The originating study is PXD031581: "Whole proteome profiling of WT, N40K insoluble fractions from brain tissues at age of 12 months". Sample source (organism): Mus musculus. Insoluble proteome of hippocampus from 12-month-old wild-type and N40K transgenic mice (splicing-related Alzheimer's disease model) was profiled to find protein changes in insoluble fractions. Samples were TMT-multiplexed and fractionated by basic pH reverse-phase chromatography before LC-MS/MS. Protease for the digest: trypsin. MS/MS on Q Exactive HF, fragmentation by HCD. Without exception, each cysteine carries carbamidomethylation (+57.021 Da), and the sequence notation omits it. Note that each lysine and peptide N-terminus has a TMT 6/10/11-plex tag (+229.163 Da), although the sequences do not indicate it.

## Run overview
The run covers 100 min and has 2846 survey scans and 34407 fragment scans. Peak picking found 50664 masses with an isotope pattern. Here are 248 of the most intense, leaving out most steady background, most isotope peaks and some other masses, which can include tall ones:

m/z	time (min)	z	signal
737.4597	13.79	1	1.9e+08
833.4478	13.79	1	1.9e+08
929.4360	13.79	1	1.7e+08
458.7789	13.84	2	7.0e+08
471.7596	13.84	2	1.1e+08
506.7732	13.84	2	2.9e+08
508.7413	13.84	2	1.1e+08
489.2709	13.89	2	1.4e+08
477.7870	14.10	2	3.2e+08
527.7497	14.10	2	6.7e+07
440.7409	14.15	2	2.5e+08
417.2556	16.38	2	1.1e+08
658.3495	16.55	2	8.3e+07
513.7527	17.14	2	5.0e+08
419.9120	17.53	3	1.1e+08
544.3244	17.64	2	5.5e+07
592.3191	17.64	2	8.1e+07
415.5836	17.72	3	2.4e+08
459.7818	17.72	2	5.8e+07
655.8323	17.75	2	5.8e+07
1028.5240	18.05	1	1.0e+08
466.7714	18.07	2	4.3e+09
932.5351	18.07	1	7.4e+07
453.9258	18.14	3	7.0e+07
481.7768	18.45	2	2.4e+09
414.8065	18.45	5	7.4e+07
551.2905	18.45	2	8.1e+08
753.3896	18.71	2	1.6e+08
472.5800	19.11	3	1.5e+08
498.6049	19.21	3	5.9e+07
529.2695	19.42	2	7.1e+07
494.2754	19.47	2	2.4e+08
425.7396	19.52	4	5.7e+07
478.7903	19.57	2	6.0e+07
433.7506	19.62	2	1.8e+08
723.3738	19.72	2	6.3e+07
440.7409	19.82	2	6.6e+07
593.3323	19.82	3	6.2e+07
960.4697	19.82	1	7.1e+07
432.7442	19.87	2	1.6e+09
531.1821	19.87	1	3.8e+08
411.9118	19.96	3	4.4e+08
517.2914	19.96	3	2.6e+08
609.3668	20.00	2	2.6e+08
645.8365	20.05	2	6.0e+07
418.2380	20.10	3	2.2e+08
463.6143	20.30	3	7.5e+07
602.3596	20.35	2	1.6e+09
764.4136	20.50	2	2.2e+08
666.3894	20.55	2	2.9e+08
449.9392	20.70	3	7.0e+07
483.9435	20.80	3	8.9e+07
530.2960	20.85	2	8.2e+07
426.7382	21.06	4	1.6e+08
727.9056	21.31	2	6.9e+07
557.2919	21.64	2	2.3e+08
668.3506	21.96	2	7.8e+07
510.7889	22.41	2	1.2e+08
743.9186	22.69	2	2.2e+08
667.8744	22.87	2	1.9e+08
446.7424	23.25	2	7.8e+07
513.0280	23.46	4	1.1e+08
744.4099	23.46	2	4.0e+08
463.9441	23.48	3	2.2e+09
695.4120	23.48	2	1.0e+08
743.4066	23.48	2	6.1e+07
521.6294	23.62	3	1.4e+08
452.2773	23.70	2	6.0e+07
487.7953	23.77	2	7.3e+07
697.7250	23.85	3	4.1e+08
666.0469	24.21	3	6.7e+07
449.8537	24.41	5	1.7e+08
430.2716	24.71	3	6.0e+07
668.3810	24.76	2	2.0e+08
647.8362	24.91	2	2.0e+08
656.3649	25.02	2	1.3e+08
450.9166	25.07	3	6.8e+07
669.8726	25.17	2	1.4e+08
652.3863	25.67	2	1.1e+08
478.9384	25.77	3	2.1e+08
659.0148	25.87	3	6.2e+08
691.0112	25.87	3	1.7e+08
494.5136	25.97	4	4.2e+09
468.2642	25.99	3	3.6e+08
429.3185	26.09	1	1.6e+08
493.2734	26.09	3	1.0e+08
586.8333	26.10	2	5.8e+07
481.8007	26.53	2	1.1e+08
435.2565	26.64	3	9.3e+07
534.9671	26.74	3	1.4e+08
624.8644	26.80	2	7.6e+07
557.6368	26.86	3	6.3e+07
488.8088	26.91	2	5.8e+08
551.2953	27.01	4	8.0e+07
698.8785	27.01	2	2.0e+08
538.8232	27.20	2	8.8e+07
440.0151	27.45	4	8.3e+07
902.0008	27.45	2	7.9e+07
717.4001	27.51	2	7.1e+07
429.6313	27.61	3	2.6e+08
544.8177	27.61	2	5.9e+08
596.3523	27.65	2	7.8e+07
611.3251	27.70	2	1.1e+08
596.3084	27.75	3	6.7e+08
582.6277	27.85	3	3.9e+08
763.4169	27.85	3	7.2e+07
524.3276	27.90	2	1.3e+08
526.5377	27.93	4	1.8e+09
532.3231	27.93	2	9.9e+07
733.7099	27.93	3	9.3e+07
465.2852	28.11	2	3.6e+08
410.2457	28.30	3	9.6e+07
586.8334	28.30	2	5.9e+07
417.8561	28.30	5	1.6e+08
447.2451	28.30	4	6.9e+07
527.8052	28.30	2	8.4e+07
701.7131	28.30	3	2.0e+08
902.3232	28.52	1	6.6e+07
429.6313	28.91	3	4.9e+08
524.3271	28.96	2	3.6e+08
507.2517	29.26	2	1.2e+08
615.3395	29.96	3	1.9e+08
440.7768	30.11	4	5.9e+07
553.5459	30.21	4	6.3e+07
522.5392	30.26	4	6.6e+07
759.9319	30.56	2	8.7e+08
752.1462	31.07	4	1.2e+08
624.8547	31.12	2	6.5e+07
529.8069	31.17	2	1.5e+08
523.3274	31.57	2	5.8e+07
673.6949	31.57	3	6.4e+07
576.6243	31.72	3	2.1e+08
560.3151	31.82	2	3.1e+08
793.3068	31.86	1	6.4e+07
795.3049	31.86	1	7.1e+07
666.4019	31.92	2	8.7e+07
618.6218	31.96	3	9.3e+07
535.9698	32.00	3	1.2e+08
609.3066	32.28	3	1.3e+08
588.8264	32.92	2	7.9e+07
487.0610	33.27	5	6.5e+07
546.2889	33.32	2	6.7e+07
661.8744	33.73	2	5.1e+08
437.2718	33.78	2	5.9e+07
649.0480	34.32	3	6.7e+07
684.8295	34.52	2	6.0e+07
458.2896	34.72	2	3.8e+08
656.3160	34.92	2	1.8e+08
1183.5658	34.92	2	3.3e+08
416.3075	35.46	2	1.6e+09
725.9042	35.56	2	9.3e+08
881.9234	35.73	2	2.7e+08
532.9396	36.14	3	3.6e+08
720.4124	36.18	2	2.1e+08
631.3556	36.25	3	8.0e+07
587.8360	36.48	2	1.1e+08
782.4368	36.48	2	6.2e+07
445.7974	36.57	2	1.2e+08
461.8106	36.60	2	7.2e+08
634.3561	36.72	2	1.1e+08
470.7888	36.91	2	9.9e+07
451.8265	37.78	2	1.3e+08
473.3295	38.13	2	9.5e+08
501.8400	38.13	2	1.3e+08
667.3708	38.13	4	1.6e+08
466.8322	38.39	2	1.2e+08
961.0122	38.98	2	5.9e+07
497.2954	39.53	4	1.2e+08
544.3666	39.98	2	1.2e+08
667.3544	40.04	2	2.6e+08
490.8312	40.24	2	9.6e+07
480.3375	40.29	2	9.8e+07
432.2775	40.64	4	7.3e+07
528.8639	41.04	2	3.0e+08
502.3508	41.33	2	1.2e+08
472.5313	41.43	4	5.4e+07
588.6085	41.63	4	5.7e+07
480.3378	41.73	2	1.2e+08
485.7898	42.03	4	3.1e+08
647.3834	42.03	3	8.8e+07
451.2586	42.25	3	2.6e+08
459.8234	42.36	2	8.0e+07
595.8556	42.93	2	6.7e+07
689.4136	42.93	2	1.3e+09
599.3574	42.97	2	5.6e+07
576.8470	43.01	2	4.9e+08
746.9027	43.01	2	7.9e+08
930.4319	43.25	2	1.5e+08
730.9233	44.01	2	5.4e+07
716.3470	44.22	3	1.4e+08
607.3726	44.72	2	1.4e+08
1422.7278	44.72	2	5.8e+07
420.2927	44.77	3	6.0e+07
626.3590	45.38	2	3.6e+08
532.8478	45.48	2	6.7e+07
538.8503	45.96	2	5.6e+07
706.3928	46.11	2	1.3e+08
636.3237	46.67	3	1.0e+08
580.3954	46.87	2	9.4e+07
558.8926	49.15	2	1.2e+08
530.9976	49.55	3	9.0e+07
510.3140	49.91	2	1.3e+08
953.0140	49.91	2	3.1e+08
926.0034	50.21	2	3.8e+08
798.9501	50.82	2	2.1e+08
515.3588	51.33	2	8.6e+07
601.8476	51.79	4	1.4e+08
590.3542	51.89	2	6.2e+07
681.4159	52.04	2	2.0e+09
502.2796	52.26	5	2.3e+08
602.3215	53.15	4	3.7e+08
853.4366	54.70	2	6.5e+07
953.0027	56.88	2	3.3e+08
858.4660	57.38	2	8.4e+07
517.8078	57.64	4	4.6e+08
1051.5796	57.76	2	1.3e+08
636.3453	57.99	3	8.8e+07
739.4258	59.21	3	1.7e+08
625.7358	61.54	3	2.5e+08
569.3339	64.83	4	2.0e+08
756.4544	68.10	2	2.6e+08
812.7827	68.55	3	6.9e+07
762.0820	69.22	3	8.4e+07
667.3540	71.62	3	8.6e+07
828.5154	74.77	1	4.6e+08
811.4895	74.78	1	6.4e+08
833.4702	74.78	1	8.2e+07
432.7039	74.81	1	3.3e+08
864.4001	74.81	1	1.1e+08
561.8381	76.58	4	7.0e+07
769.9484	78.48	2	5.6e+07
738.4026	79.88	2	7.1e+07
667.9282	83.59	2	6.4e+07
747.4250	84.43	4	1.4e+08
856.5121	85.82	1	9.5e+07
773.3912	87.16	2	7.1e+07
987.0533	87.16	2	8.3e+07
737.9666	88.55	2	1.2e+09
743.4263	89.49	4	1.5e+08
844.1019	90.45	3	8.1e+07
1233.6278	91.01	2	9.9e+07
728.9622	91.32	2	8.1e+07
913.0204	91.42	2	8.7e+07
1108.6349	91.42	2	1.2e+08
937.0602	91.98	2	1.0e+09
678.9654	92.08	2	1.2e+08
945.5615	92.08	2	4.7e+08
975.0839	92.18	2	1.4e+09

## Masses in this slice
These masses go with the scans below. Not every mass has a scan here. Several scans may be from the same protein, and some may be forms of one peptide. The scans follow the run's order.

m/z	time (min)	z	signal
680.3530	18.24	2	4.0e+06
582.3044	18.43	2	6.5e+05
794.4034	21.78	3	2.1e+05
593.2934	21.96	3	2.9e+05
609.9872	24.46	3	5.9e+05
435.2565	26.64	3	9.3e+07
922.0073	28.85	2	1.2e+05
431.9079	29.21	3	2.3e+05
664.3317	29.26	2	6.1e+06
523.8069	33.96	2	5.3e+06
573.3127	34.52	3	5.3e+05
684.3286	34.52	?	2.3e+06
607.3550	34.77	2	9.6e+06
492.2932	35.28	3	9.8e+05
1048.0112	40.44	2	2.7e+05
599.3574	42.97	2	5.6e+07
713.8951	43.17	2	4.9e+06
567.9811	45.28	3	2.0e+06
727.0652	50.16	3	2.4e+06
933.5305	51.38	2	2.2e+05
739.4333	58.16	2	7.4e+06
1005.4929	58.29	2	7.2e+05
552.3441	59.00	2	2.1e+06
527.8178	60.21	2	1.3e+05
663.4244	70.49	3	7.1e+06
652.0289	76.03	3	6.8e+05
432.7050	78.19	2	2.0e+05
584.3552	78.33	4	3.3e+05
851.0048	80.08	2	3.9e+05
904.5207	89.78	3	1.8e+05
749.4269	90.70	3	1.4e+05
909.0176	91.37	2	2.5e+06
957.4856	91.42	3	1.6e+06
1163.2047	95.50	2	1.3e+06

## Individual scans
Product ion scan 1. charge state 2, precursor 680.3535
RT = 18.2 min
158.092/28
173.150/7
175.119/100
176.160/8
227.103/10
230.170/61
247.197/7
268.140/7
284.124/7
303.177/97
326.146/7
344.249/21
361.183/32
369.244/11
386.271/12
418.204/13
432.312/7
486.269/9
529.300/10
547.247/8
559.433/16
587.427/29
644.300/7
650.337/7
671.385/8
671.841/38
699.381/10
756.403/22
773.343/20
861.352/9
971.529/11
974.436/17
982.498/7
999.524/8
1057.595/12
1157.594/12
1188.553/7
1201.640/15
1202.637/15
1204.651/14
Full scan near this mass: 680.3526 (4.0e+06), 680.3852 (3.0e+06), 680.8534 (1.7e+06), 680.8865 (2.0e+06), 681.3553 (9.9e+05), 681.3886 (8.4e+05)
Peak labels: 175.12 [y1]; 361.18 [y3]; 644.30 [y6]; 861.35 [y8]; 974.44 [y9]; 386.27 [b1]; 999.52 [b7]; 158.09 [y1-NH3]; 699.38 [b4-NH3]; 756.40 [b5-NH3]; 982.50 [b7-NH3]; 971.53 [a7]; 671.84 [precursor-NH3^2]; 284.12 [internal GPE]; 230.17 [whole tag]
Peptide call: RLGCGPEGER (secure)
From: Protein kinase C alpha type (Prkca, P20444) (or a close relative)
Probably co-isolated: KPEEDGAR (2+), giving 303.18 [y3]; 418.20 [y4]; 547.25 [y5]; 773.34 [y7]; 1057.60 [b5]

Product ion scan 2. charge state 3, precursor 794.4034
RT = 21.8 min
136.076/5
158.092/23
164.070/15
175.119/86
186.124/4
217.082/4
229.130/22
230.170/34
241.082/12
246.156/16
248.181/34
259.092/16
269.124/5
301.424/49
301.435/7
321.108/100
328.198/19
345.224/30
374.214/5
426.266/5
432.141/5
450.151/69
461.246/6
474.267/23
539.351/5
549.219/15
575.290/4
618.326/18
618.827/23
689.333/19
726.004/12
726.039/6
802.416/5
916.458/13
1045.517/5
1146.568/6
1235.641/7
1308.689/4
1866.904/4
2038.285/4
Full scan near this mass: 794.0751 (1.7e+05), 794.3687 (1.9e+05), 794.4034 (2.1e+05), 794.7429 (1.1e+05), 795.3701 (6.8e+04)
Peak labels: 175.12 [y1]; 374.21 [y3]; 461.25 [y4]; 575.29 [y5]; 689.33 [y6]; 802.42 [y7]; 916.46 [y8]; 1235.64 [b10]; 618.33 [b10^2]; 158.09 [y1-NH3]; 426.27 [b2-NH3]; 539.35 [b3-NH3]; 230.17 [whole tag]; 618.83 [b10^2 13C]
Peptide call: GRLTSTSTSDTQ[Deamidated]NINNSAQR (probable)
From: Fibroblast growth factor receptor substrate 2 (Frs2, Q8C180)

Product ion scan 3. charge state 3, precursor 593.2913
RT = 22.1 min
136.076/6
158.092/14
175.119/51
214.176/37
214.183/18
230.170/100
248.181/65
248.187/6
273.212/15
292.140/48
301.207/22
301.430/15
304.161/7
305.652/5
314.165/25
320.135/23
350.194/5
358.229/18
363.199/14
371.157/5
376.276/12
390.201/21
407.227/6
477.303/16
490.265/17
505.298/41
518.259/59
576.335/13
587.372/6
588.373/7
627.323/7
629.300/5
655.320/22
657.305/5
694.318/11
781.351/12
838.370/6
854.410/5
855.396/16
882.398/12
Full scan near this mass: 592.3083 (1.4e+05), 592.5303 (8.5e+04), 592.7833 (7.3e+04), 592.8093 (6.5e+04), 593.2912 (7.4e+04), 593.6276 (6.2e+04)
Peak labels: 175.12 [y1]; 363.20 [y3]; 694.32 [y6]; 781.35 [y7]; 882.40 [y8]; 390.20 [b1]; 518.26 [b2]; 655.32 [b3]; 158.09 [y1-NH3]; 490.27 [a2]; 627.32 [a3]; 230.17 [whole tag]
Peptide call: CQHLQTSAMETSR (secure)
From: Protein Shroom2 (Shroom2, A2ALU4)

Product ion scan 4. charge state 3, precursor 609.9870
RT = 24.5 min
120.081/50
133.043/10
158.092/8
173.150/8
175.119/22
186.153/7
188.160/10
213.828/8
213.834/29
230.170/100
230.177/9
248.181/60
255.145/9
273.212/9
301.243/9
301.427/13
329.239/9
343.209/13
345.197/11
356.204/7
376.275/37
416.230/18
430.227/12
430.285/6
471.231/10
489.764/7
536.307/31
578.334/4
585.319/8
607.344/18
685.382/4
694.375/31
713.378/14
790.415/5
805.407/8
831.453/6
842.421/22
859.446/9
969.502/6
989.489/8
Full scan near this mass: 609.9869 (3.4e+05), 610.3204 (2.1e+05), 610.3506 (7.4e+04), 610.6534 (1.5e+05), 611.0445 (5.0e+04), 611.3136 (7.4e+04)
Peak labels: 376.28 [y1]; 536.31 [y2]; 607.34 [y3]; 694.38 [y4]; 969.50 [y6]; 345.20 [b1]; 859.45 [b5]; 430.23 [b5^2]; 805.41 [y5-NH3]; 585.32 [b3-NH3]; 713.38 [b4-NH3]; 842.42 [b5-NH3]; 989.49 [b6-NH3]; 831.45 [a5]; 120.08 [imm F]; 133.04 [imm C(cam)]; 230.17 [whole tag]
Peptide call: DRTQEFQSACK (secure)
From: Syntaxin-5 (Stx5, Q8K1E0)

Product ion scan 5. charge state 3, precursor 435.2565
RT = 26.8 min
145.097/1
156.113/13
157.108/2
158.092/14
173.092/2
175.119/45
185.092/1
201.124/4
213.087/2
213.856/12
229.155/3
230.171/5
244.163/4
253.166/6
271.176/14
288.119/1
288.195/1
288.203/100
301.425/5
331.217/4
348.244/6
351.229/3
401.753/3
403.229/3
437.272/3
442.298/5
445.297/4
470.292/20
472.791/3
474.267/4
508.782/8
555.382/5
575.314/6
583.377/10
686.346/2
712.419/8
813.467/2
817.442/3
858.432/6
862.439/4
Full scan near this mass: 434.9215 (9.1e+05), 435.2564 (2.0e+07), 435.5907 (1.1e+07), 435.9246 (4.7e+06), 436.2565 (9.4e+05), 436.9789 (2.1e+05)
Peak labels: 175.12 [y1]; 288.20 [y2]; 403.23 [y3]; 474.27 [y4]; 575.31 [y5]; 817.44 [y7]; 331.22 [b1]; 244.16 [b2^2]; 508.78 [b7^2]; 157.11 [y1-H2O]; 158.09 [y1-NH3]; 271.18 [y2-NH3]; 686.35 [y6-H2O]; 470.29 [b2-NH3]; 583.38 [b3-NH3]; 712.42 [b4-NH3]; 813.47 [b5-NH3]; 145.10 [internal TA-CO]; 173.09 [internal TA]; 288.12 [internal TAD]; 230.17 [whole tag]
Peptide call: TRLETADLR (secure)
From: Laminin subunit alpha-2 (Lama2, Q60675)

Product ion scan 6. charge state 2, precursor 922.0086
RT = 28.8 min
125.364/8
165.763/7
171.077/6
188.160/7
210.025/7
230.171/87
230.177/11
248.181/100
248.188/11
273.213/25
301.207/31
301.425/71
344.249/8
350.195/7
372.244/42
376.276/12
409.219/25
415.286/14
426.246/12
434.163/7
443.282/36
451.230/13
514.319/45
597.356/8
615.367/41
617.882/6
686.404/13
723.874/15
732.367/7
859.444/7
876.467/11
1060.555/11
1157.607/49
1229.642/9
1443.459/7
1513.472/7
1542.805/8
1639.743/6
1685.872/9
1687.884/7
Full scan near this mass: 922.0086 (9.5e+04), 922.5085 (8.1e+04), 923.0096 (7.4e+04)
Peak labels: 426.25 [y4]; 876.47 [y9]; 1060.56 [y11]; 1157.61 [y12]; 1542.81 [y17]; 301.21 [b1]; 372.24 [b2]; 443.28 [b3]; 514.32 [b4]; 615.37 [b5]; 686.40 [b6]; 409.22 [y4-NH3]; 859.44 [y9-NH3]; 597.36 [b5-H2O]; 273.21 [a1]; 344.25 [a2]; 415.29 [a3]; 451.23 [internal PGPAQ]; 230.17 [whole tag]
Peptide call: AAAATAPPSPGPAQPGPR (secure)
From: Sterile alpha motif domain-containing protein 1 (Samd1, D3YXK1)

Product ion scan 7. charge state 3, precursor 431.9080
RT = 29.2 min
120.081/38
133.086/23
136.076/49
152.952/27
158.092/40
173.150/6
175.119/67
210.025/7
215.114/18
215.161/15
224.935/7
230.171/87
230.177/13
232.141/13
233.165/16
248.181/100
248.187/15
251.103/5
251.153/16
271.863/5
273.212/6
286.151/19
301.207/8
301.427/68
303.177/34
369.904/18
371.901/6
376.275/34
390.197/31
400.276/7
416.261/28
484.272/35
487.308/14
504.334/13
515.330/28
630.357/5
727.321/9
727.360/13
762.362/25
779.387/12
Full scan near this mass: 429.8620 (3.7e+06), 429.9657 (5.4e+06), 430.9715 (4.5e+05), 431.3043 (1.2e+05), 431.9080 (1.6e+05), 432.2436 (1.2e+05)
Peak labels: 175.12 [y1]; 232.14 [y2]; 303.18 [y3]; 416.26 [y4]; 515.33 [y5]; 630.36 [y6]; 251.15 [b2^2]; 779.39 [b4]; 390.20 [b4^2]; 158.09 [y1-NH3]; 215.11 [y2-NH3]; 286.15 [y3-NH3]; 484.27 [b2-NH3]; 762.36 [b4-NH3]; 136.08 [imm Y]; 230.17 [whole tag]
Peptide call: RDYDVLAGR (secure)
From: Teneurin-2 (Tenm2, Q9WTS5) (or a close relative)

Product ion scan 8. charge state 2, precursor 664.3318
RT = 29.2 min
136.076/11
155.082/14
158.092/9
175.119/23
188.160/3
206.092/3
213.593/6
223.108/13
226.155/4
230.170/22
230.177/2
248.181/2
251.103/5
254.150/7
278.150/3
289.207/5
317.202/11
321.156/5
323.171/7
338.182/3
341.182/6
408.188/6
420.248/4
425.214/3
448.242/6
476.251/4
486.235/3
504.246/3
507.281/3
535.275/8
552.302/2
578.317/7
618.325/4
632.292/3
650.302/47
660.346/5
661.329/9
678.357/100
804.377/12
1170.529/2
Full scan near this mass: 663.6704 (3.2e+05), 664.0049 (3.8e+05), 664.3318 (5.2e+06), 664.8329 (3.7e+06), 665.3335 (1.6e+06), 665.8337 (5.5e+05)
Peak labels: 175.12 [y1]; 338.18 [y2]; 425.21 [y3]; 678.36 [y6]; 317.20 [b1]; 448.24 [b2]; 535.28 [b3]; 650.30 [b4]; 804.38 [b6]; 158.09 [y1-NH3]; 321.16 [y2-NH3]; 408.19 [y3-NH3]; 660.35 [y6-H2O]; 661.33 [y6-NH3]; 632.29 [b4-H2O]; 289.21 [a1]; 420.25 [a2]; 507.28 [a3]; 155.08 [internal PG]; 223.11 [internal SY-CO]; 251.10 [internal SY]; 254.15 [internal PGV]; 341.18 [internal PGVS]; 504.25 [internal PGVSY]; 136.08 [imm Y]; 230.17 [whole tag]
Peptide call: SMSDPGVSYR (secure)
From: Pyruvate dehydrogenase E1 component subunit alpha, somatic form, mitochondrial (Pdha1, P35486)

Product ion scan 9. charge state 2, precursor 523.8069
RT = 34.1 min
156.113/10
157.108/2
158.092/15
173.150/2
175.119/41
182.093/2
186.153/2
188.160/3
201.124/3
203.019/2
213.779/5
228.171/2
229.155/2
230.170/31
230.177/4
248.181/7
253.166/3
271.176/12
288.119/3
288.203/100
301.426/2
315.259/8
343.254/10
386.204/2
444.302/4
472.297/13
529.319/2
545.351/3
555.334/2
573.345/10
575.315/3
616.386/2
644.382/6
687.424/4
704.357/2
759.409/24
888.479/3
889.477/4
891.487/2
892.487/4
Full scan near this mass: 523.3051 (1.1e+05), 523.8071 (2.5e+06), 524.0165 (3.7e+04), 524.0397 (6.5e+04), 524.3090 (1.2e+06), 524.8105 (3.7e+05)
Relative to scan 5, this peptide measures about 257.15 Da lighter. Recurring here: that scan's y1, y2 and y5.
Peak labels: 175.12 [y1]; 288.20 [y2]; 575.32 [y5]; 704.36 [y6]; 343.25 [b1]; 472.30 [b2]; 573.35 [b3]; 644.38 [b4]; 759.41 [b5]; 157.11 [y1-H2O]; 158.09 [y1-NH3]; 271.18 [y2-NH3]; 386.20 [y3-NH3]; 555.33 [b3-H2O]; 315.26 [a1]; 444.30 [a2]; 545.35 [a3]; 616.39 [a4]; 288.12 [internal TAD]; 230.17 [whole tag]
Peptide call: LETADLR (secure)
From: Laminin subunit alpha-2 (Lama2, Q60675)

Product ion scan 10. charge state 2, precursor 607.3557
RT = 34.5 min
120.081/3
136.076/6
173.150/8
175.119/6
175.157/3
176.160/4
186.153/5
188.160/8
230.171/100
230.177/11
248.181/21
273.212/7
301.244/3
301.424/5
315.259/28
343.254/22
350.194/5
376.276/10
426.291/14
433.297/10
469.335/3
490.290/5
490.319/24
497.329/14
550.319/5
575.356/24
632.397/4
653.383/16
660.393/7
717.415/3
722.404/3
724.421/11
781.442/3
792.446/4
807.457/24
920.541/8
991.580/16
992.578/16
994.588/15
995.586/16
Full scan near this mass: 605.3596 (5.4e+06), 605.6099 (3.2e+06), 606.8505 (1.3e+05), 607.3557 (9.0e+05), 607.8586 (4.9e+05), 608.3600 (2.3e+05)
Peak labels: 376.28 [y1]; 433.30 [y2]; 490.32 [y3]; 653.38 [y4]; 724.42 [y5]; 343.25 [b1]; 490.29 [b2]; 807.46 [y6-CH4SO]; 426.29 [b2-CH4SO]; 497.33 [b3-CH4SO]; 660.39 [b4-CH4SO]; 717.42 [b5-CH4SO]; 315.26 [a1]; 575.36 [precursor-CH4SO^2]; 136.08 [imm Y]; 230.17 [whole tag]
Peptide call: LM[Oxidation]AYGGK (secure)
From: Laminin subunit alpha-2 (Lama2, Q60675)

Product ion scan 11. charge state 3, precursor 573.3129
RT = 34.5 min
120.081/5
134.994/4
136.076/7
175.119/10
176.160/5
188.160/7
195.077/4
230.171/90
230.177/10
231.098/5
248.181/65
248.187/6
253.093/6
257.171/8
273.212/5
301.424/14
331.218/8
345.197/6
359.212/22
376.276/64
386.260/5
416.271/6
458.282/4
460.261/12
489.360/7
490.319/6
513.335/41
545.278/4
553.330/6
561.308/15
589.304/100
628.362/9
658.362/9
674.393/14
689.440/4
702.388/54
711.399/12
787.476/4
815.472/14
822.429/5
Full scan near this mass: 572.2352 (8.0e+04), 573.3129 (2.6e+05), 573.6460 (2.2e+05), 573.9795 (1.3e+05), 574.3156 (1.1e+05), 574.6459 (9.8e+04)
Peak labels: 376.28 [y1]; 513.34 [y2]; 257.17 [y2^2]; 628.36 [y3]; 359.21 [b1]; 460.26 [b2]; 589.30 [b3]; 702.39 [b4]; 815.47 [b5]; 711.40 [y4-CH4SO]; 331.22 [a1]; 561.31 [a3]; 674.39 [a4]; 787.48 [a5]; 231.10 [internal TE]; 253.09 [internal DH]; 230.17 [whole tag]
Peptide call: ETEILQM[Oxidation]DHK (secure)
From: Girdin (Ccdc88a, Q5SNZ0)

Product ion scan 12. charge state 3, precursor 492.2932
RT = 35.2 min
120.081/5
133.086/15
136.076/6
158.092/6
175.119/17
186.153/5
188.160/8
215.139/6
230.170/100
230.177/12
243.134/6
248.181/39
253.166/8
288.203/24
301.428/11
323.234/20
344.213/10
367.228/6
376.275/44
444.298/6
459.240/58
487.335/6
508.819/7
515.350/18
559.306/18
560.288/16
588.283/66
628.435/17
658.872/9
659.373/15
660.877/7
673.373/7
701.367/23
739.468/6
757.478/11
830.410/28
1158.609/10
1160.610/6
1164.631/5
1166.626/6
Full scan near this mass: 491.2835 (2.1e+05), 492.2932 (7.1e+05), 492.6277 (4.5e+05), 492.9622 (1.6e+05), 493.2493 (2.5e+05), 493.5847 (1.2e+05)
Peak labels: 376.28 [y1]; 323.23 [y3^2]; 444.30 [y5^2]; 508.82 [y6^2]; 344.21 [b1]; 459.24 [b2]; 588.28 [b3]; 701.37 [b4]; 830.41 [b5]; 515.35 [y2-NH3]; 628.44 [y3-NH3]; 757.48 [y4-NH3]; 560.29 [a3]; 673.37 [a4]; 215.14 [internal EL-CO]; 243.13 [internal EL]; 230.17 [whole tag]
Peptide call: NDELELRK (secure)
From: E3 ubiquitin-protein ligase SH3RF3 (Sh3rf3, Q8C120)

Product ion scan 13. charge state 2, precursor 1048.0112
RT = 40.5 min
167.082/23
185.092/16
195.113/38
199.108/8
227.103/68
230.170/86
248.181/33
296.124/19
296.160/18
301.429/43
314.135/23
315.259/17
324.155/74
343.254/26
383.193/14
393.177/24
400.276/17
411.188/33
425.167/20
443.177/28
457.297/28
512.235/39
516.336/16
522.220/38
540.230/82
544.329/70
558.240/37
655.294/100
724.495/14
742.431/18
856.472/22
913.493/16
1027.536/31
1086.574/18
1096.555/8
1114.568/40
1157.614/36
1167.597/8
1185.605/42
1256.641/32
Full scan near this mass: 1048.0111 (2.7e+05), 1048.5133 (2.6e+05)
Peak labels: 558.24 [y5]; 655.29 [y6]; 343.25 [b1]; 400.28 [b2]; 457.30 [b3]; 544.33 [b4]; 742.43 [b6]; 856.47 [b7]; 913.49 [b8]; 1027.54 [b9]; 1114.57 [b10]; 1185.61 [b11]; 1256.64 [b12]; 227.10 [y2-H2O]; 314.14 [y3-H2O]; 443.18 [y4-H2O]; 540.23 [y5-H2O]; 1096.56 [b10-H2O]; 1167.60 [b11-H2O]; 315.26 [a1]; 516.34 [a4]; 1086.57 [a10]; 1157.61 [a11]; 167.08 [internal SP-H2O]; 185.09 [internal SP]; 195.11 [internal PP]; 199.11 [internal PT]; 324.16 [internal PPE]; 411.19 [internal SPPE]; 230.17 [whole tag]
Peptide call: LGGSPTNGNSAAPSPPESEP (secure)
From: Diphosphoinositol polyphosphate phosphohydrolase 3-alpha (Nudt10, P0C027)

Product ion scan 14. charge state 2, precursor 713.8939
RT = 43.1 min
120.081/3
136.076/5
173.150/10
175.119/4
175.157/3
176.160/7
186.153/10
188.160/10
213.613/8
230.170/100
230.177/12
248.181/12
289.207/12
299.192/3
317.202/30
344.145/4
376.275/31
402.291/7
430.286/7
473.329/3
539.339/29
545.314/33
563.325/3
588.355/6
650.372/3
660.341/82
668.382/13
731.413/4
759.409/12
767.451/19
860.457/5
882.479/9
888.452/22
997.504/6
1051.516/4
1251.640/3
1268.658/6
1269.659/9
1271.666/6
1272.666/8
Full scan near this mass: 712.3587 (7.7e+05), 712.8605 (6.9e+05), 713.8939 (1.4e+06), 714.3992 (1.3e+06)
Peak labels: 376.28 [y1]; 539.34 [y2]; 668.38 [y3]; 767.45 [y4]; 882.48 [y5]; 997.50 [y6]; 317.20 [b1]; 430.29 [b2]; 545.31 [b3]; 660.34 [b4]; 759.41 [b5]; 888.45 [b6]; 1051.52 [b7]; 650.37 [y3-H2O]; 289.21 [a1]; 402.29 [a2]; 731.41 [a5]; 860.46 [a6]; 344.15 [internal LDD]; 136.08 [imm Y]; 230.17 [whole tag]
Peptide call: SLDDVEYK (secure)
From: Laminin subunit alpha-2 (Lama2, Q60675)

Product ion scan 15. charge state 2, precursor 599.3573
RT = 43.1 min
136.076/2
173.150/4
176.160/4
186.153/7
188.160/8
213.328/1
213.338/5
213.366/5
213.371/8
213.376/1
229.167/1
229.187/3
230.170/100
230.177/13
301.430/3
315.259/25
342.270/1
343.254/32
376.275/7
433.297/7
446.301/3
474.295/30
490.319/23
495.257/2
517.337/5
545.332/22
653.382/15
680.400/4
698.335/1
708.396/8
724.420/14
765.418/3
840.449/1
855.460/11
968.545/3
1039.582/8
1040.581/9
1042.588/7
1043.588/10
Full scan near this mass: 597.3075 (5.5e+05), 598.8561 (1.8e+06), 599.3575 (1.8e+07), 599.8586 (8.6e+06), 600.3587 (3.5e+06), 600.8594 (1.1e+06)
Relative to scan 10, this peptide measures about 16.00 Da lighter. Recurring here: that scan's b1, y1, y2, y3, y4 and y5. Moved by the same mass: scan 10's b2 to 474.30.
Peak labels: 376.28 [y1]; 433.30 [y2]; 490.32 [y3]; 653.38 [y4]; 724.42 [y5]; 855.46 [y6]; 343.25 [b1]; 474.30 [b2]; 545.33 [b3]; 708.40 [b4]; 765.42 [b5]; 315.26 [a1]; 446.30 [a2]; 517.34 [a3]; 680.40 [a4]; 136.08 [imm Y]; 230.17 [whole tag]
Peptide call: LMAYGGK (secure)
From: Laminin subunit alpha-2 (Lama2, Q60675)

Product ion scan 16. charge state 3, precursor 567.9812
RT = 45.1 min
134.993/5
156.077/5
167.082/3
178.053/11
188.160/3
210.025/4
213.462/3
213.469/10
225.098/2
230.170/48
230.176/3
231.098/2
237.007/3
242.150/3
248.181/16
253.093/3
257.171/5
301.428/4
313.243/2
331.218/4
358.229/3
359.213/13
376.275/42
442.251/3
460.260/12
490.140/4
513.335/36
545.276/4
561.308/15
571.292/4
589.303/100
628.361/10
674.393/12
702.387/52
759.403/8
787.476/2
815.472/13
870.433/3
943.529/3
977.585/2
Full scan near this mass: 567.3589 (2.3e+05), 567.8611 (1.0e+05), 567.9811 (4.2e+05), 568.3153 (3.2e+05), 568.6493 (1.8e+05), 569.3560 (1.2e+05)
Against scan 11, this peptide measures about 16.00 Da lighter. The peaks in common include scan 11's b2, b3, b4, b5, y1, y2, y2^2 and y3.
Peak labels: 376.28 [y1]; 513.34 [y2]; 257.17 [y2^2]; 628.36 [y3]; 759.40 [y4]; 359.21 [b1]; 460.26 [b2]; 589.30 [b3]; 702.39 [b4]; 815.47 [b5]; 943.53 [b6]; 870.43 [y5-NH3]; 442.25 [b2-H2O]; 571.29 [b3-H2O]; 331.22 [a1]; 561.31 [a3]; 674.39 [a4]; 787.48 [a5]; 225.10 [internal DH-CO]; 231.10 [internal TE]; 242.15 [internal LQ]; 253.09 [internal DH]; 230.17 [whole tag]
Peptide call: ETEILQMDHK (secure)
From: Girdin (Ccdc88a, Q5SNZ0)

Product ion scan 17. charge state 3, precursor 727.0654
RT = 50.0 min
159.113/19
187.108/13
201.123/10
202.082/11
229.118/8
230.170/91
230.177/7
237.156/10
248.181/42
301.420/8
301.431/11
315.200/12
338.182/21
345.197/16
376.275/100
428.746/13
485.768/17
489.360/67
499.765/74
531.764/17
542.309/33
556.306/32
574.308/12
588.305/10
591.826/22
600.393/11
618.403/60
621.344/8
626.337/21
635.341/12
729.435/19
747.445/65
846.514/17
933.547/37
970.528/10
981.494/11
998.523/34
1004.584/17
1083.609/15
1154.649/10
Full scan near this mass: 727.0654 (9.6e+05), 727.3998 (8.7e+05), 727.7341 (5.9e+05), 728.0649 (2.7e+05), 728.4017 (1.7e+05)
Peak labels: 376.28 [y1]; 489.36 [y2]; 618.40 [y3]; 747.45 [y4]; 846.51 [y5]; 933.55 [y6]; 1004.58 [y7]; 345.20 [b1]; 531.76 [b7^2]; 588.31 [b8^2]; 600.39 [y3-H2O]; 729.44 [y4-H2O]; 998.52 [b7-CH4SO]; 159.11 [internal SV-CO]; 187.11 [internal SV]; 201.12 [internal VE-CO]; 202.08 [internal NS]; 229.12 [internal VE]; 230.17 [whole tag]
Peptide call: DRM[Oxidation]VNSNLASVEELK (secure)
From: Pyruvate dehydrogenase E1 component subunit alpha, somatic form, mitochondrial (Pdha1, P35486)

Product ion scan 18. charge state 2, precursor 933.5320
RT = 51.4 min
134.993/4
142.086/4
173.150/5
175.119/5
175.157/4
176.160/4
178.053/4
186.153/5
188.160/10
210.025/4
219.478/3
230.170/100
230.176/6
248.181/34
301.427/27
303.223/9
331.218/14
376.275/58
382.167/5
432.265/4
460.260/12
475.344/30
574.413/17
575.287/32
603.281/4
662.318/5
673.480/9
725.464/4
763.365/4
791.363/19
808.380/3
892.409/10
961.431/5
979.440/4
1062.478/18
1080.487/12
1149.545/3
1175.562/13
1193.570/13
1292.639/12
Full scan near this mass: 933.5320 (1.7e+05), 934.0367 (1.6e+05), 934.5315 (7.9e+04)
Peak labels: 376.28 [y1]; 475.34 [y2]; 574.41 [y3]; 673.48 [y4]; 331.22 [b1]; 460.26 [b2]; 575.29 [b3]; 662.32 [b4]; 791.36 [b5]; 892.41 [b6]; 979.44 [b7]; 1080.49 [b8]; 1193.57 [b9]; 1292.64 [b10]; 961.43 [b7-H2O]; 1062.48 [b8-H2O]; 1175.56 [b9-H2O]; 303.22 [a1]; 432.27 [a2]; 763.37 [a5]; 230.17 [whole tag]
Peptide call: TEDSETSTLVVVK (secure)
From: Prolyl endopeptidase-like (Prepl, Q8C167)

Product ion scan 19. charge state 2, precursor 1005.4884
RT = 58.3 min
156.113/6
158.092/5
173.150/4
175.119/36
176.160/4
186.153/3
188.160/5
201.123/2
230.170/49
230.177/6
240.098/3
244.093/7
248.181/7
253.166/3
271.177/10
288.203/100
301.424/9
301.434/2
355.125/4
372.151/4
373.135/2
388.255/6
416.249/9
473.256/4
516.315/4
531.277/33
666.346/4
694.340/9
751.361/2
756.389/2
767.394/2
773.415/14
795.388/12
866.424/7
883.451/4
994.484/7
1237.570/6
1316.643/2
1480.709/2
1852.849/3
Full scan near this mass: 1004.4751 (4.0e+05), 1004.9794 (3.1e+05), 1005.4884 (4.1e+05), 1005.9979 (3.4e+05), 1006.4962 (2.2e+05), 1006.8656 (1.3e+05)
Peak labels: 175.12 [y1]; 288.20 [y2]; 516.32 [y4]; 773.42 [y6]; 1316.64 [y11]; 416.25 [b1]; 531.28 [b2]; 694.34 [b3]; 795.39 [b4]; 866.42 [b5]; 994.48 [b6]; 1237.57 [b8]; 158.09 [y1-NH3]; 271.18 [y2-NH3]; 756.39 [y6-NH3]; 388.26 [a1]; 666.35 [a3]; 767.39 [a4]; 244.09 [internal QD]; 355.13 [internal DQE-H2O]; 372.15 [internal QQD]; 373.14 [internal DQE]; 230.17 [whole tag]
Peptide call: WDYTAQQDQELDIR (probable)
From: Cytoplasmic protein NCK2 (Nck2, O55033)

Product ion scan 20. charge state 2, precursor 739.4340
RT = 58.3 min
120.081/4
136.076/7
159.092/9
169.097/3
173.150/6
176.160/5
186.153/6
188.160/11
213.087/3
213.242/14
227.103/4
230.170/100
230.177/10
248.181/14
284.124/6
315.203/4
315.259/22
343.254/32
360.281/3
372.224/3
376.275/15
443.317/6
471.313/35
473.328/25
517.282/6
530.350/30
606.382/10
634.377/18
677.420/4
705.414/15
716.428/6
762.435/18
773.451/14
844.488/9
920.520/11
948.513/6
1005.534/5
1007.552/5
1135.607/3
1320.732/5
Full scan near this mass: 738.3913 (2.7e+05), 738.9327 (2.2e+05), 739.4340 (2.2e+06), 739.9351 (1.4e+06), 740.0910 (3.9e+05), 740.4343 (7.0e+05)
Peak labels: 376.28 [y1]; 473.33 [y2]; 530.35 [y3]; 716.43 [y4]; 773.45 [y5]; 844.49 [y6]; 1007.55 [y7]; 1135.61 [y8]; 343.25 [b1]; 471.31 [b2]; 634.38 [b3]; 705.41 [b4]; 762.44 [b5]; 948.51 [b6]; 1005.53 [b7]; 315.26 [a1]; 443.32 [a2]; 606.38 [a3]; 677.42 [a4]; 920.52 [a6]; 136.08 [imm Y]; 159.09 [imm W]; 230.17 [whole tag]
Peptide call: LQYAGWGPK (secure)
From: A-type potassium channel modulatory protein DPP6 (Dpp6, Q80VM5)

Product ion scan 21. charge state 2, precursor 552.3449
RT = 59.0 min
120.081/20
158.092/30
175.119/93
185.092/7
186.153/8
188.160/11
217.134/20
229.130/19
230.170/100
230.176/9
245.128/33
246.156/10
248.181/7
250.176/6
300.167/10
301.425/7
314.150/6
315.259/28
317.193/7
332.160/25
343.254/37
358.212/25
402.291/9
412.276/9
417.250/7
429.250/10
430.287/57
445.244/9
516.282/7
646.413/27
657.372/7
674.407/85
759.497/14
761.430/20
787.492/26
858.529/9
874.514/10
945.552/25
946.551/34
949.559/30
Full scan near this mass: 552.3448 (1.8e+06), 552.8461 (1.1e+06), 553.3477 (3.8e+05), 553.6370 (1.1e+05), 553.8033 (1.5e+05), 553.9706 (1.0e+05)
Peak labels: 175.12 [y1]; 246.16 [y2]; 317.19 [y3]; 761.43 [y7]; 343.25 [b1]; 430.29 [b2]; 674.41 [b4]; 787.49 [b5]; 858.53 [b6]; 158.09 [y1-NH3]; 229.13 [y2-NH3]; 300.17 [y3-NH3]; 657.37 [y6-NH3]; 412.28 [b2-H2O]; 315.26 [a1]; 402.29 [a2]; 646.41 [a4]; 759.50 [a5]; 185.09 [internal SP]; 217.13 [internal PF-CO]; 245.13 [internal PF]; 314.15 [internal SPF-H2O]; 332.16 [internal SPF]; 358.21 [internal PFL]; 429.25 [internal PFLA]; 445.24 [internal SPFL]; 120.08 [imm F]; 230.17 [whole tag]
Peptide call: LSPFLAAR (secure)
From: TBC1 domain family member 24 (Tbc1d24, Q3UUG6)

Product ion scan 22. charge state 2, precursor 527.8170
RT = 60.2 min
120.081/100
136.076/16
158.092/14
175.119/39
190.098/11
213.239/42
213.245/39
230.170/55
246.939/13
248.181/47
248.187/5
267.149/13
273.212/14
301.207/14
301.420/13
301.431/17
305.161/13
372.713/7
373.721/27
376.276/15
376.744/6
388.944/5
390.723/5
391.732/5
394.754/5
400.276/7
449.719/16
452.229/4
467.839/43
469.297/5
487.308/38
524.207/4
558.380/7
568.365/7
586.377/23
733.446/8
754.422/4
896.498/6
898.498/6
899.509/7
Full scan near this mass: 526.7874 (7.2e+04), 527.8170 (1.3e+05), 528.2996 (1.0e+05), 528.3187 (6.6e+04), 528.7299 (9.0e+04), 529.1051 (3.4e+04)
Peak labels: 175.12 [y1]; 754.42 [y6]; 301.21 [b1]; 400.28 [b2]; 487.31 [b3]; 586.38 [b4]; 733.45 [b5]; 158.09 [y1-NH3]; 305.16 [y2-NH3]; 452.23 [y3-NH3]; 469.30 [b3-H2O]; 568.37 [b4-H2O]; 273.21 [a1]; 558.38 [a4]; 120.08 [imm F]; 230.17 [whole tag]
Peptide call: AVSVFFR (secure)
From: Monocarboxylate transporter 3 (Slc16a8, O35308)

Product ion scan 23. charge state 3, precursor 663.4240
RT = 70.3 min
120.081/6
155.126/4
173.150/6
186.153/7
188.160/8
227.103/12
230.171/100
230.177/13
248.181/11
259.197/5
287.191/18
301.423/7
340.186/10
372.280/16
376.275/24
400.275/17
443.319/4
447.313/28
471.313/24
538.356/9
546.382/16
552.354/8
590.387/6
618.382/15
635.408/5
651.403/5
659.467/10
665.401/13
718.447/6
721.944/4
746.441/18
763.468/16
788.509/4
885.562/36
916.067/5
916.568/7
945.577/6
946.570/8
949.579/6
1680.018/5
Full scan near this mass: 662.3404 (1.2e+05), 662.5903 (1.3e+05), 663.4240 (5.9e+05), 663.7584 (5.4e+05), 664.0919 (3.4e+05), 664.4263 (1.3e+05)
Peak labels: 376.28 [y1]; 447.31 [y2]; 546.38 [y3]; 659.47 [y4]; 788.51 [y5]; 885.56 [y6]; 287.19 [b1]; 400.28 [b2]; 471.31 [b3]; 618.38 [b4]; 746.44 [b5]; 552.35 [b6^2]; 665.40 [b8^2]; 721.94 [b9^2]; 259.20 [a1]; 372.28 [a2]; 443.32 [a3]; 590.39 [a4]; 718.45 [a5]; 227.10 [internal PE]; 340.19 [internal PEI]; 120.08 [imm F]; 230.17 [whole tag]
Peptide call: GIAFQKPEIVAK (secure)
From: Laminin subunit alpha-2 (Lama2, Q60675)

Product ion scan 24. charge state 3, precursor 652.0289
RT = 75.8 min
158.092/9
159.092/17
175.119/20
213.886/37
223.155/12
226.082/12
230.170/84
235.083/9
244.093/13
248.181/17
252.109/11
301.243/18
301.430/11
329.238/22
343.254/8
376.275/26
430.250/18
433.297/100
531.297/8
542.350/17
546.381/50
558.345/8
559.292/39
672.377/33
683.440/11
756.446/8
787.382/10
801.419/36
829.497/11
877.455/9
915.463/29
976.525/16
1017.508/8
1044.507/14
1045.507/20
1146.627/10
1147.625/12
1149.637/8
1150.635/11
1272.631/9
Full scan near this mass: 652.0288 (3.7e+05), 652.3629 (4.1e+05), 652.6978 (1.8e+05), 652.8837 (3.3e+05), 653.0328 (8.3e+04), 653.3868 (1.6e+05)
Peak labels: 376.28 [y1]; 433.30 [y2]; 546.38 [y3]; 683.44 [y4]; 430.25 [b2]; 559.29 [b3]; 672.38 [b4]; 801.42 [b5]; 915.46 [b6]; 1044.51 [b7]; 531.30 [a3]; 226.08 [internal EN-H2O]; 244.09 [internal EN]; 252.11 [internal NH]; 230.17 [whole tag]
Peptide call: AEELENELNHLGK (secure)
From: Girdin (Ccdc88a, Q5SNZ0)
Probably co-isolated: VVNISSMLGR (2+), giving 175.12 [y1]; 542.35 [b3]; 829.50 [b6]; 877.46 [y8]; 976.53 [y9]

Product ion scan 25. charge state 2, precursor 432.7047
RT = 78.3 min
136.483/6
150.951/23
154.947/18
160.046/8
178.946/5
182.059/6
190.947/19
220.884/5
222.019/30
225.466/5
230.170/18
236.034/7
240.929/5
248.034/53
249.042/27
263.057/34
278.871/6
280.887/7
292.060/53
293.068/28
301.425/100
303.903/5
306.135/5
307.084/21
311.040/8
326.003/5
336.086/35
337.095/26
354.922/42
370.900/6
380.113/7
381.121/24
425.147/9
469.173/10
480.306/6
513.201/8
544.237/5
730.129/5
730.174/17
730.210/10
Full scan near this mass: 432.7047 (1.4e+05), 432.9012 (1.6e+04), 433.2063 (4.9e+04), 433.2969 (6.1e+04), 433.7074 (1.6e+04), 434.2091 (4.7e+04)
Peak labels: no ion series assigned
Peptide call: no confident match

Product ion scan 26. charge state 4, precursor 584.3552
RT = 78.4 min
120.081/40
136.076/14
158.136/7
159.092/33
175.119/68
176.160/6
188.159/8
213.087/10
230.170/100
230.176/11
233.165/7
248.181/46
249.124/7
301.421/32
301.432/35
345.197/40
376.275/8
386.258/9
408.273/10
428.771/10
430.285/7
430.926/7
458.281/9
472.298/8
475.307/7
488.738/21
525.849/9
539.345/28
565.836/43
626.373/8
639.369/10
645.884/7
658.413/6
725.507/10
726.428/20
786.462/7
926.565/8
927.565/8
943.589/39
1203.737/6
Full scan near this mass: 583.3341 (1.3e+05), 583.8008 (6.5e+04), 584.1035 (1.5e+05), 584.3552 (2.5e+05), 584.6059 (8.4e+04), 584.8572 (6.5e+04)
Peak labels: 175.12 [y1]; 943.59 [y6]; 472.30 [y6^2]; 1203.74 [y8]; 345.20 [b1]; 458.28 [b2]; 408.27 [b3^2]; 565.84 [b5^2]; 639.37 [b6^2]; 926.57 [y6-NH3]; 430.29 [a2]; 120.08 [imm F]; 159.09 [imm W]; 230.17 [whole tag]; 927.57 [y6-NH3 13C]
Peptide call: DIKWEFIPSKNLR isolated at M+1 (secure)
From: V-type proton ATPase catalytic subunit A (Atp6v1a, P50516)

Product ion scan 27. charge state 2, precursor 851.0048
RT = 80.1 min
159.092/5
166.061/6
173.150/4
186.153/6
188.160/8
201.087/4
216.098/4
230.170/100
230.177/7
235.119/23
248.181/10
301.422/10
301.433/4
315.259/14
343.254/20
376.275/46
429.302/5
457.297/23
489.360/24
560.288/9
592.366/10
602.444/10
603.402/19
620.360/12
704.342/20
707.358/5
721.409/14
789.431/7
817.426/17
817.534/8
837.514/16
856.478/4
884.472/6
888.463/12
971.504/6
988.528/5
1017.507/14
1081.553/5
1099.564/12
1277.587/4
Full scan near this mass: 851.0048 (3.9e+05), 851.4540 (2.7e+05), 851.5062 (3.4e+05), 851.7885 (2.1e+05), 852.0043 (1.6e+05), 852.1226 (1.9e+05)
Peak labels: 376.28 [y1]; 489.36 [y2]; 602.44 [y3]; 817.53 [y5]; 343.25 [b1]; 457.30 [b2]; 620.36 [b3]; 721.41 [b4]; 884.47 [b5]; 971.50 [b6]; 1099.56 [b7]; 1081.55 [b7-H2O]; 315.26 [a1]; 429.30 [a2]; 592.37 [a3]; 856.48 [a5]; 230.17 [whole tag]
Peptide call: LNYTYSQLLK (secure)
From: Girdin (Ccdc88a, Q5SNZ0)
Probably co-isolated: SQDSGIAEMEELPVPHNIK (3+), giving 560.29 [b3]; 603.40 [y3]; 704.34 [b5]; 817.43 [b6]; 837.51 [y5]; 888.46 [b7]; 1017.51 [b8]; 1277.59 [b10]

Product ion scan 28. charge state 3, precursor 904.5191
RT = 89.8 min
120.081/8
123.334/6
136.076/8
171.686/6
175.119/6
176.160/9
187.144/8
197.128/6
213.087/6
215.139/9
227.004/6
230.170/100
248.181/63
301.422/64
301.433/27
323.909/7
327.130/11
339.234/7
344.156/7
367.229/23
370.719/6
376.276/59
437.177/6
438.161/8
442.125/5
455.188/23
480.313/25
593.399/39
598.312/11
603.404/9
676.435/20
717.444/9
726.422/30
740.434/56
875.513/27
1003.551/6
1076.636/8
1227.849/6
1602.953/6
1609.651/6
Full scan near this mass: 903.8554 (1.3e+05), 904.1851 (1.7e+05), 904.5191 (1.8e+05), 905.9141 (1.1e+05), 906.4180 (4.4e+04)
Peak labels: 376.28 [y1]; 603.40 [y4]; 717.44 [y5]; 875.51 [y7]; 367.23 [b1]; 480.31 [b2]; 593.40 [b3]; 740.43 [b4]; 370.72 [b4^2]; 676.44 [b4-CH4SO]; 339.23 [a1]; 327.13 [internal PDN]; 455.19 [internal PDNQ]; 230.17 [whole tag]
Peptide call: HLLM[Oxidation]PDNQIITLTVGTNGGLK isolated at M+2 (uncertain); alternatively HLLM[Oxidation]PDN[Deamidated]QIITLTVGTNGGLK isolated at M+1 (outside chance); alternatively HLLM[Oxidation]PDNQ[Deamidated]IITLTVGTNGGLK isolated at M+1 (outside chance)
From: Teneurin-2 (Tenm2, Q9WTS5)

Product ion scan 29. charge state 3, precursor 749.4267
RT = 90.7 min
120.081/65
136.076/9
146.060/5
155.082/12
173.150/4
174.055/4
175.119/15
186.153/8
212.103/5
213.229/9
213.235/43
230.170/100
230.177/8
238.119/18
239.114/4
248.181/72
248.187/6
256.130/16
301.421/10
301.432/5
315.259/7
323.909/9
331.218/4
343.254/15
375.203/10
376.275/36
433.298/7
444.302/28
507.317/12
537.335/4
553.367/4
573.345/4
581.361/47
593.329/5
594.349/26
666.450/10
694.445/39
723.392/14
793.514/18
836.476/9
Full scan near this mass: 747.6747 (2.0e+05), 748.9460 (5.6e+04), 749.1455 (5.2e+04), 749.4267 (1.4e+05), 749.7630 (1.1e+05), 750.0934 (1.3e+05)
Peak labels: 376.28 [y1]; 507.32 [y2]; 594.35 [y3]; 723.39 [y4]; 836.48 [y5]; 343.25 [b1]; 444.30 [b2]; 581.36 [b3]; 694.45 [b4]; 793.51 [b5]; 315.26 [a1]; 553.37 [a3]; 666.45 [a4]; 155.08 [internal PG]; 238.12 [internal PGT-H2O]; 239.11 [internal TH]; 256.13 [internal PGT]; 120.08 [imm F]; 230.17 [whole tag]
Peptide call: ITHLVPGTFSQLESMK (secure)
From: Peroxidasin homolog (Pxdn, Q3UQ28)

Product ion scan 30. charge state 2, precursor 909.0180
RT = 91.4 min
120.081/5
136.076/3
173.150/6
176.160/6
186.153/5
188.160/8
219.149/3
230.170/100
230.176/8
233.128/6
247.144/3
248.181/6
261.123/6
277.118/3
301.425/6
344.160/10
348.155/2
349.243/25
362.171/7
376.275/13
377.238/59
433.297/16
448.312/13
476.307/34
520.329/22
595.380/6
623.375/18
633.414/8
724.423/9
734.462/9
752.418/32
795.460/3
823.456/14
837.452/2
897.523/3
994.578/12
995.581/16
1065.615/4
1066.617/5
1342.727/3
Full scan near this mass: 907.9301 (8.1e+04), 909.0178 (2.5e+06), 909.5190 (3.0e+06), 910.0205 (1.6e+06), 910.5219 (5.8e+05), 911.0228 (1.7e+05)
Peak labels: 376.28 [y1]; 433.30 [y2]; 520.33 [y3]; 633.41 [y4]; 734.46 [y5]; 897.52 [y6]; 994.58 [y7]; 1065.62 [y8]; 377.24 [b1]; 476.31 [b2]; 623.38 [b3]; 752.42 [b4]; 823.46 [b5]; 349.24 [a1]; 448.31 [a2]; 595.38 [a3]; 724.42 [a4]; 795.46 [a5]; 219.15 [internal VF-CO]; 233.13 [internal PY-CO]; 247.14 [internal VF]; 261.12 [internal PY]; 277.12 [internal FE]; 344.16 [internal PYT-H2O]; 348.16 [internal FEA]; 362.17 [internal PYT]; 120.08 [imm F]; 136.08 [imm Y]; 230.17 [whole tag]; 1066.62 [y8 13C]
Peptide call: FVFEAPYTLSGK (secure)
From: Dedicator of cytokinesis protein 11 (Dock11, A2AF47)

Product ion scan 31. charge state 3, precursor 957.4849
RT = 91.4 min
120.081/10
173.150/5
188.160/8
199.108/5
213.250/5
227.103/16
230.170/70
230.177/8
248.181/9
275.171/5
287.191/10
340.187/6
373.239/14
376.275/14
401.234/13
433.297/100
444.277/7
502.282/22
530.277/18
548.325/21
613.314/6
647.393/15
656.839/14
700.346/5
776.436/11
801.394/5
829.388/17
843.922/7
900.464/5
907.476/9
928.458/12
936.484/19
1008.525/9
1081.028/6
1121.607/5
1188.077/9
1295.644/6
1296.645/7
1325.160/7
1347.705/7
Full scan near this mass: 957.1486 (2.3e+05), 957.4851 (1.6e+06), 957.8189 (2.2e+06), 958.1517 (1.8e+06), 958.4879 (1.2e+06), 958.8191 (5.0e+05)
Peak labels: 376.28 [y1]; 433.30 [y2]; 548.33 [y3]; 647.39 [y4]; 776.44 [y5]; 907.48 [y6]; 1008.53 [y7]; 1121.61 [y8]; 1347.71 [y10]; 287.19 [b1]; 401.23 [b2]; 530.28 [b3]; 613.31 [b4-CH4SO]; 700.35 [b5-CH4SO]; 829.39 [b6-CH4SO]; 928.46 [b7-CH4SO]; 373.24 [a2]; 502.28 [a3]; 199.11 [internal PE-CO]; 227.10 [internal PE]; 340.19 [internal PEL]; 120.08 [imm F]; 230.17 [whole tag]
Peptide call: GNEM[Oxidation]SEVLRDFPELTMEVDGK (secure)
From: V-type proton ATPase catalytic subunit A (Atp6v1a, P50516)

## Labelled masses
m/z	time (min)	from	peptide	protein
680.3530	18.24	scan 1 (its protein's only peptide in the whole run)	RLGCGPEGER	Prkca (or a close relative) (rests on one peptide)
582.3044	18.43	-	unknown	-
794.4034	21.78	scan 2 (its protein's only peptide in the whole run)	GRLTSTSTSDTQ[Deamidated]NINNSAQR	Frs2 (rests on one peptide)
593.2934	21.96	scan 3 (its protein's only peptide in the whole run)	CQHLQTSAMETSR	Shroom2 (rests on one peptide)
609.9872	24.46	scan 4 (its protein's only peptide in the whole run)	DRTQEFQSACK	Stx5 (rests on one peptide)
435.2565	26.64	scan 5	TRLETADLR	Lama2
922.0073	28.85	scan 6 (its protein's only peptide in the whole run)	AAAATAPPSPGPAQPGPR	Samd1 (rests on one peptide)
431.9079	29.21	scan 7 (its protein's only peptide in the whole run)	RDYDVLAGR	Tenm2 (or a close relative) (rests on one peptide)
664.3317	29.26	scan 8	SMSDPGVSYR	Pdha1
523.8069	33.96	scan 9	LETADLR	Lama2
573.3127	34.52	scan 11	ETEILQM[Oxidation]DHK	Ccdc88a
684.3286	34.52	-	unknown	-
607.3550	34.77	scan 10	LM[Oxidation]AYGGK	Lama2
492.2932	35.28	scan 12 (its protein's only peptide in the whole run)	NDELELRK	Sh3rf3 (rests on one peptide)
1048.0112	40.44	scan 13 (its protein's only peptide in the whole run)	LGGSPTNGNSAAPSPPESEP	Nudt10 (rests on one peptide)
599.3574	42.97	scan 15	LMAYGGK	Lama2
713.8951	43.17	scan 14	SLDDVEYK	Lama2
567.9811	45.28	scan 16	ETEILQMDHK	Ccdc88a
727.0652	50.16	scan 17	DRM[Oxidation]VNSNLASVEELK	Pdha1
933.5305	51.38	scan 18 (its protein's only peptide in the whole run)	TEDSETSTLVVVK	Prepl (rests on one peptide)
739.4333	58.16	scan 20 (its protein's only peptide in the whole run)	LQYAGWGPK	Dpp6 (rests on one peptide)
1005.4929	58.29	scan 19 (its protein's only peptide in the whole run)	WDYTAQQDQELDIR	Nck2 (rests on one peptide)
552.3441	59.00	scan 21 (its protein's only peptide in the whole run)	LSPFLAAR	Tbc1d24 (rests on one peptide)
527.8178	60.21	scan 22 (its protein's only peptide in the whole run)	AVSVFFR	Slc16a8 (rests on one peptide)
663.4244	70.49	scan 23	GIAFQKPEIVAK	Lama2
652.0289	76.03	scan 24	AEELENELNHLGK	Ccdc88a
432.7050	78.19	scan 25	unknown	-
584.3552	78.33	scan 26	DIKWEFIPSKNLR isolated at M+1	Atp6v1a
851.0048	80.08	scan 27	LNYTYSQLLK	Ccdc88a
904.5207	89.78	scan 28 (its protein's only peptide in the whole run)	HLLM[Oxidation]PDNQIITLTVGTNGGLK isolated at M+2 (uncertain)	Tenm2 (rests on one peptide)
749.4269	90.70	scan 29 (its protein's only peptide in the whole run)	ITHLVPGTFSQLESMK	Pxdn (rests on one peptide)
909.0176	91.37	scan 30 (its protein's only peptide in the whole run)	FVFEAPYTLSGK	Dock11 (rests on one peptide)
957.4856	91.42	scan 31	GNEM[Oxidation]SEVLRDFPELTMEVDGK	Atp6v1a
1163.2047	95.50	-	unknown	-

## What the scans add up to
- Scans 5, 9, 10, 14, 15 and 23: 5 peptides of Laminin subunit alpha-2 (Lama2, Q60675). These scans cover residues 153-160, 1205-1216, 1242-1248 and 1996-2004 of its 3118 residues.
- Scans 7 and 28: 2 peptides of Teneurin-2 (Tenm2, Q9WTS5). These scans cover residues 1638-1658 and 2418-2426 of its 2764 residues. 1 of the peptides could also come from a close relative.
- Scans 8 and 17: 2 peptides of Pyruvate dehydrogenase E1 component subunit alpha, somatic form, mitochondrial (Pdha1, P35486). These scans cover residues 293-302 and 322-336 of its 390 residues.
- Scans 11, 16, 24 and 27: 3 peptides of Girdin (Ccdc88a, Q5SNZ0). These scans cover residues 627-639 and 1250-1269 of its 1873 residues.
- Scans 26 and 31: 2 peptides of V-type proton ATPase catalytic subunit A (Atp6v1a, P50516). These scans cover residues 130-142 and 281-301 of its 617 residues.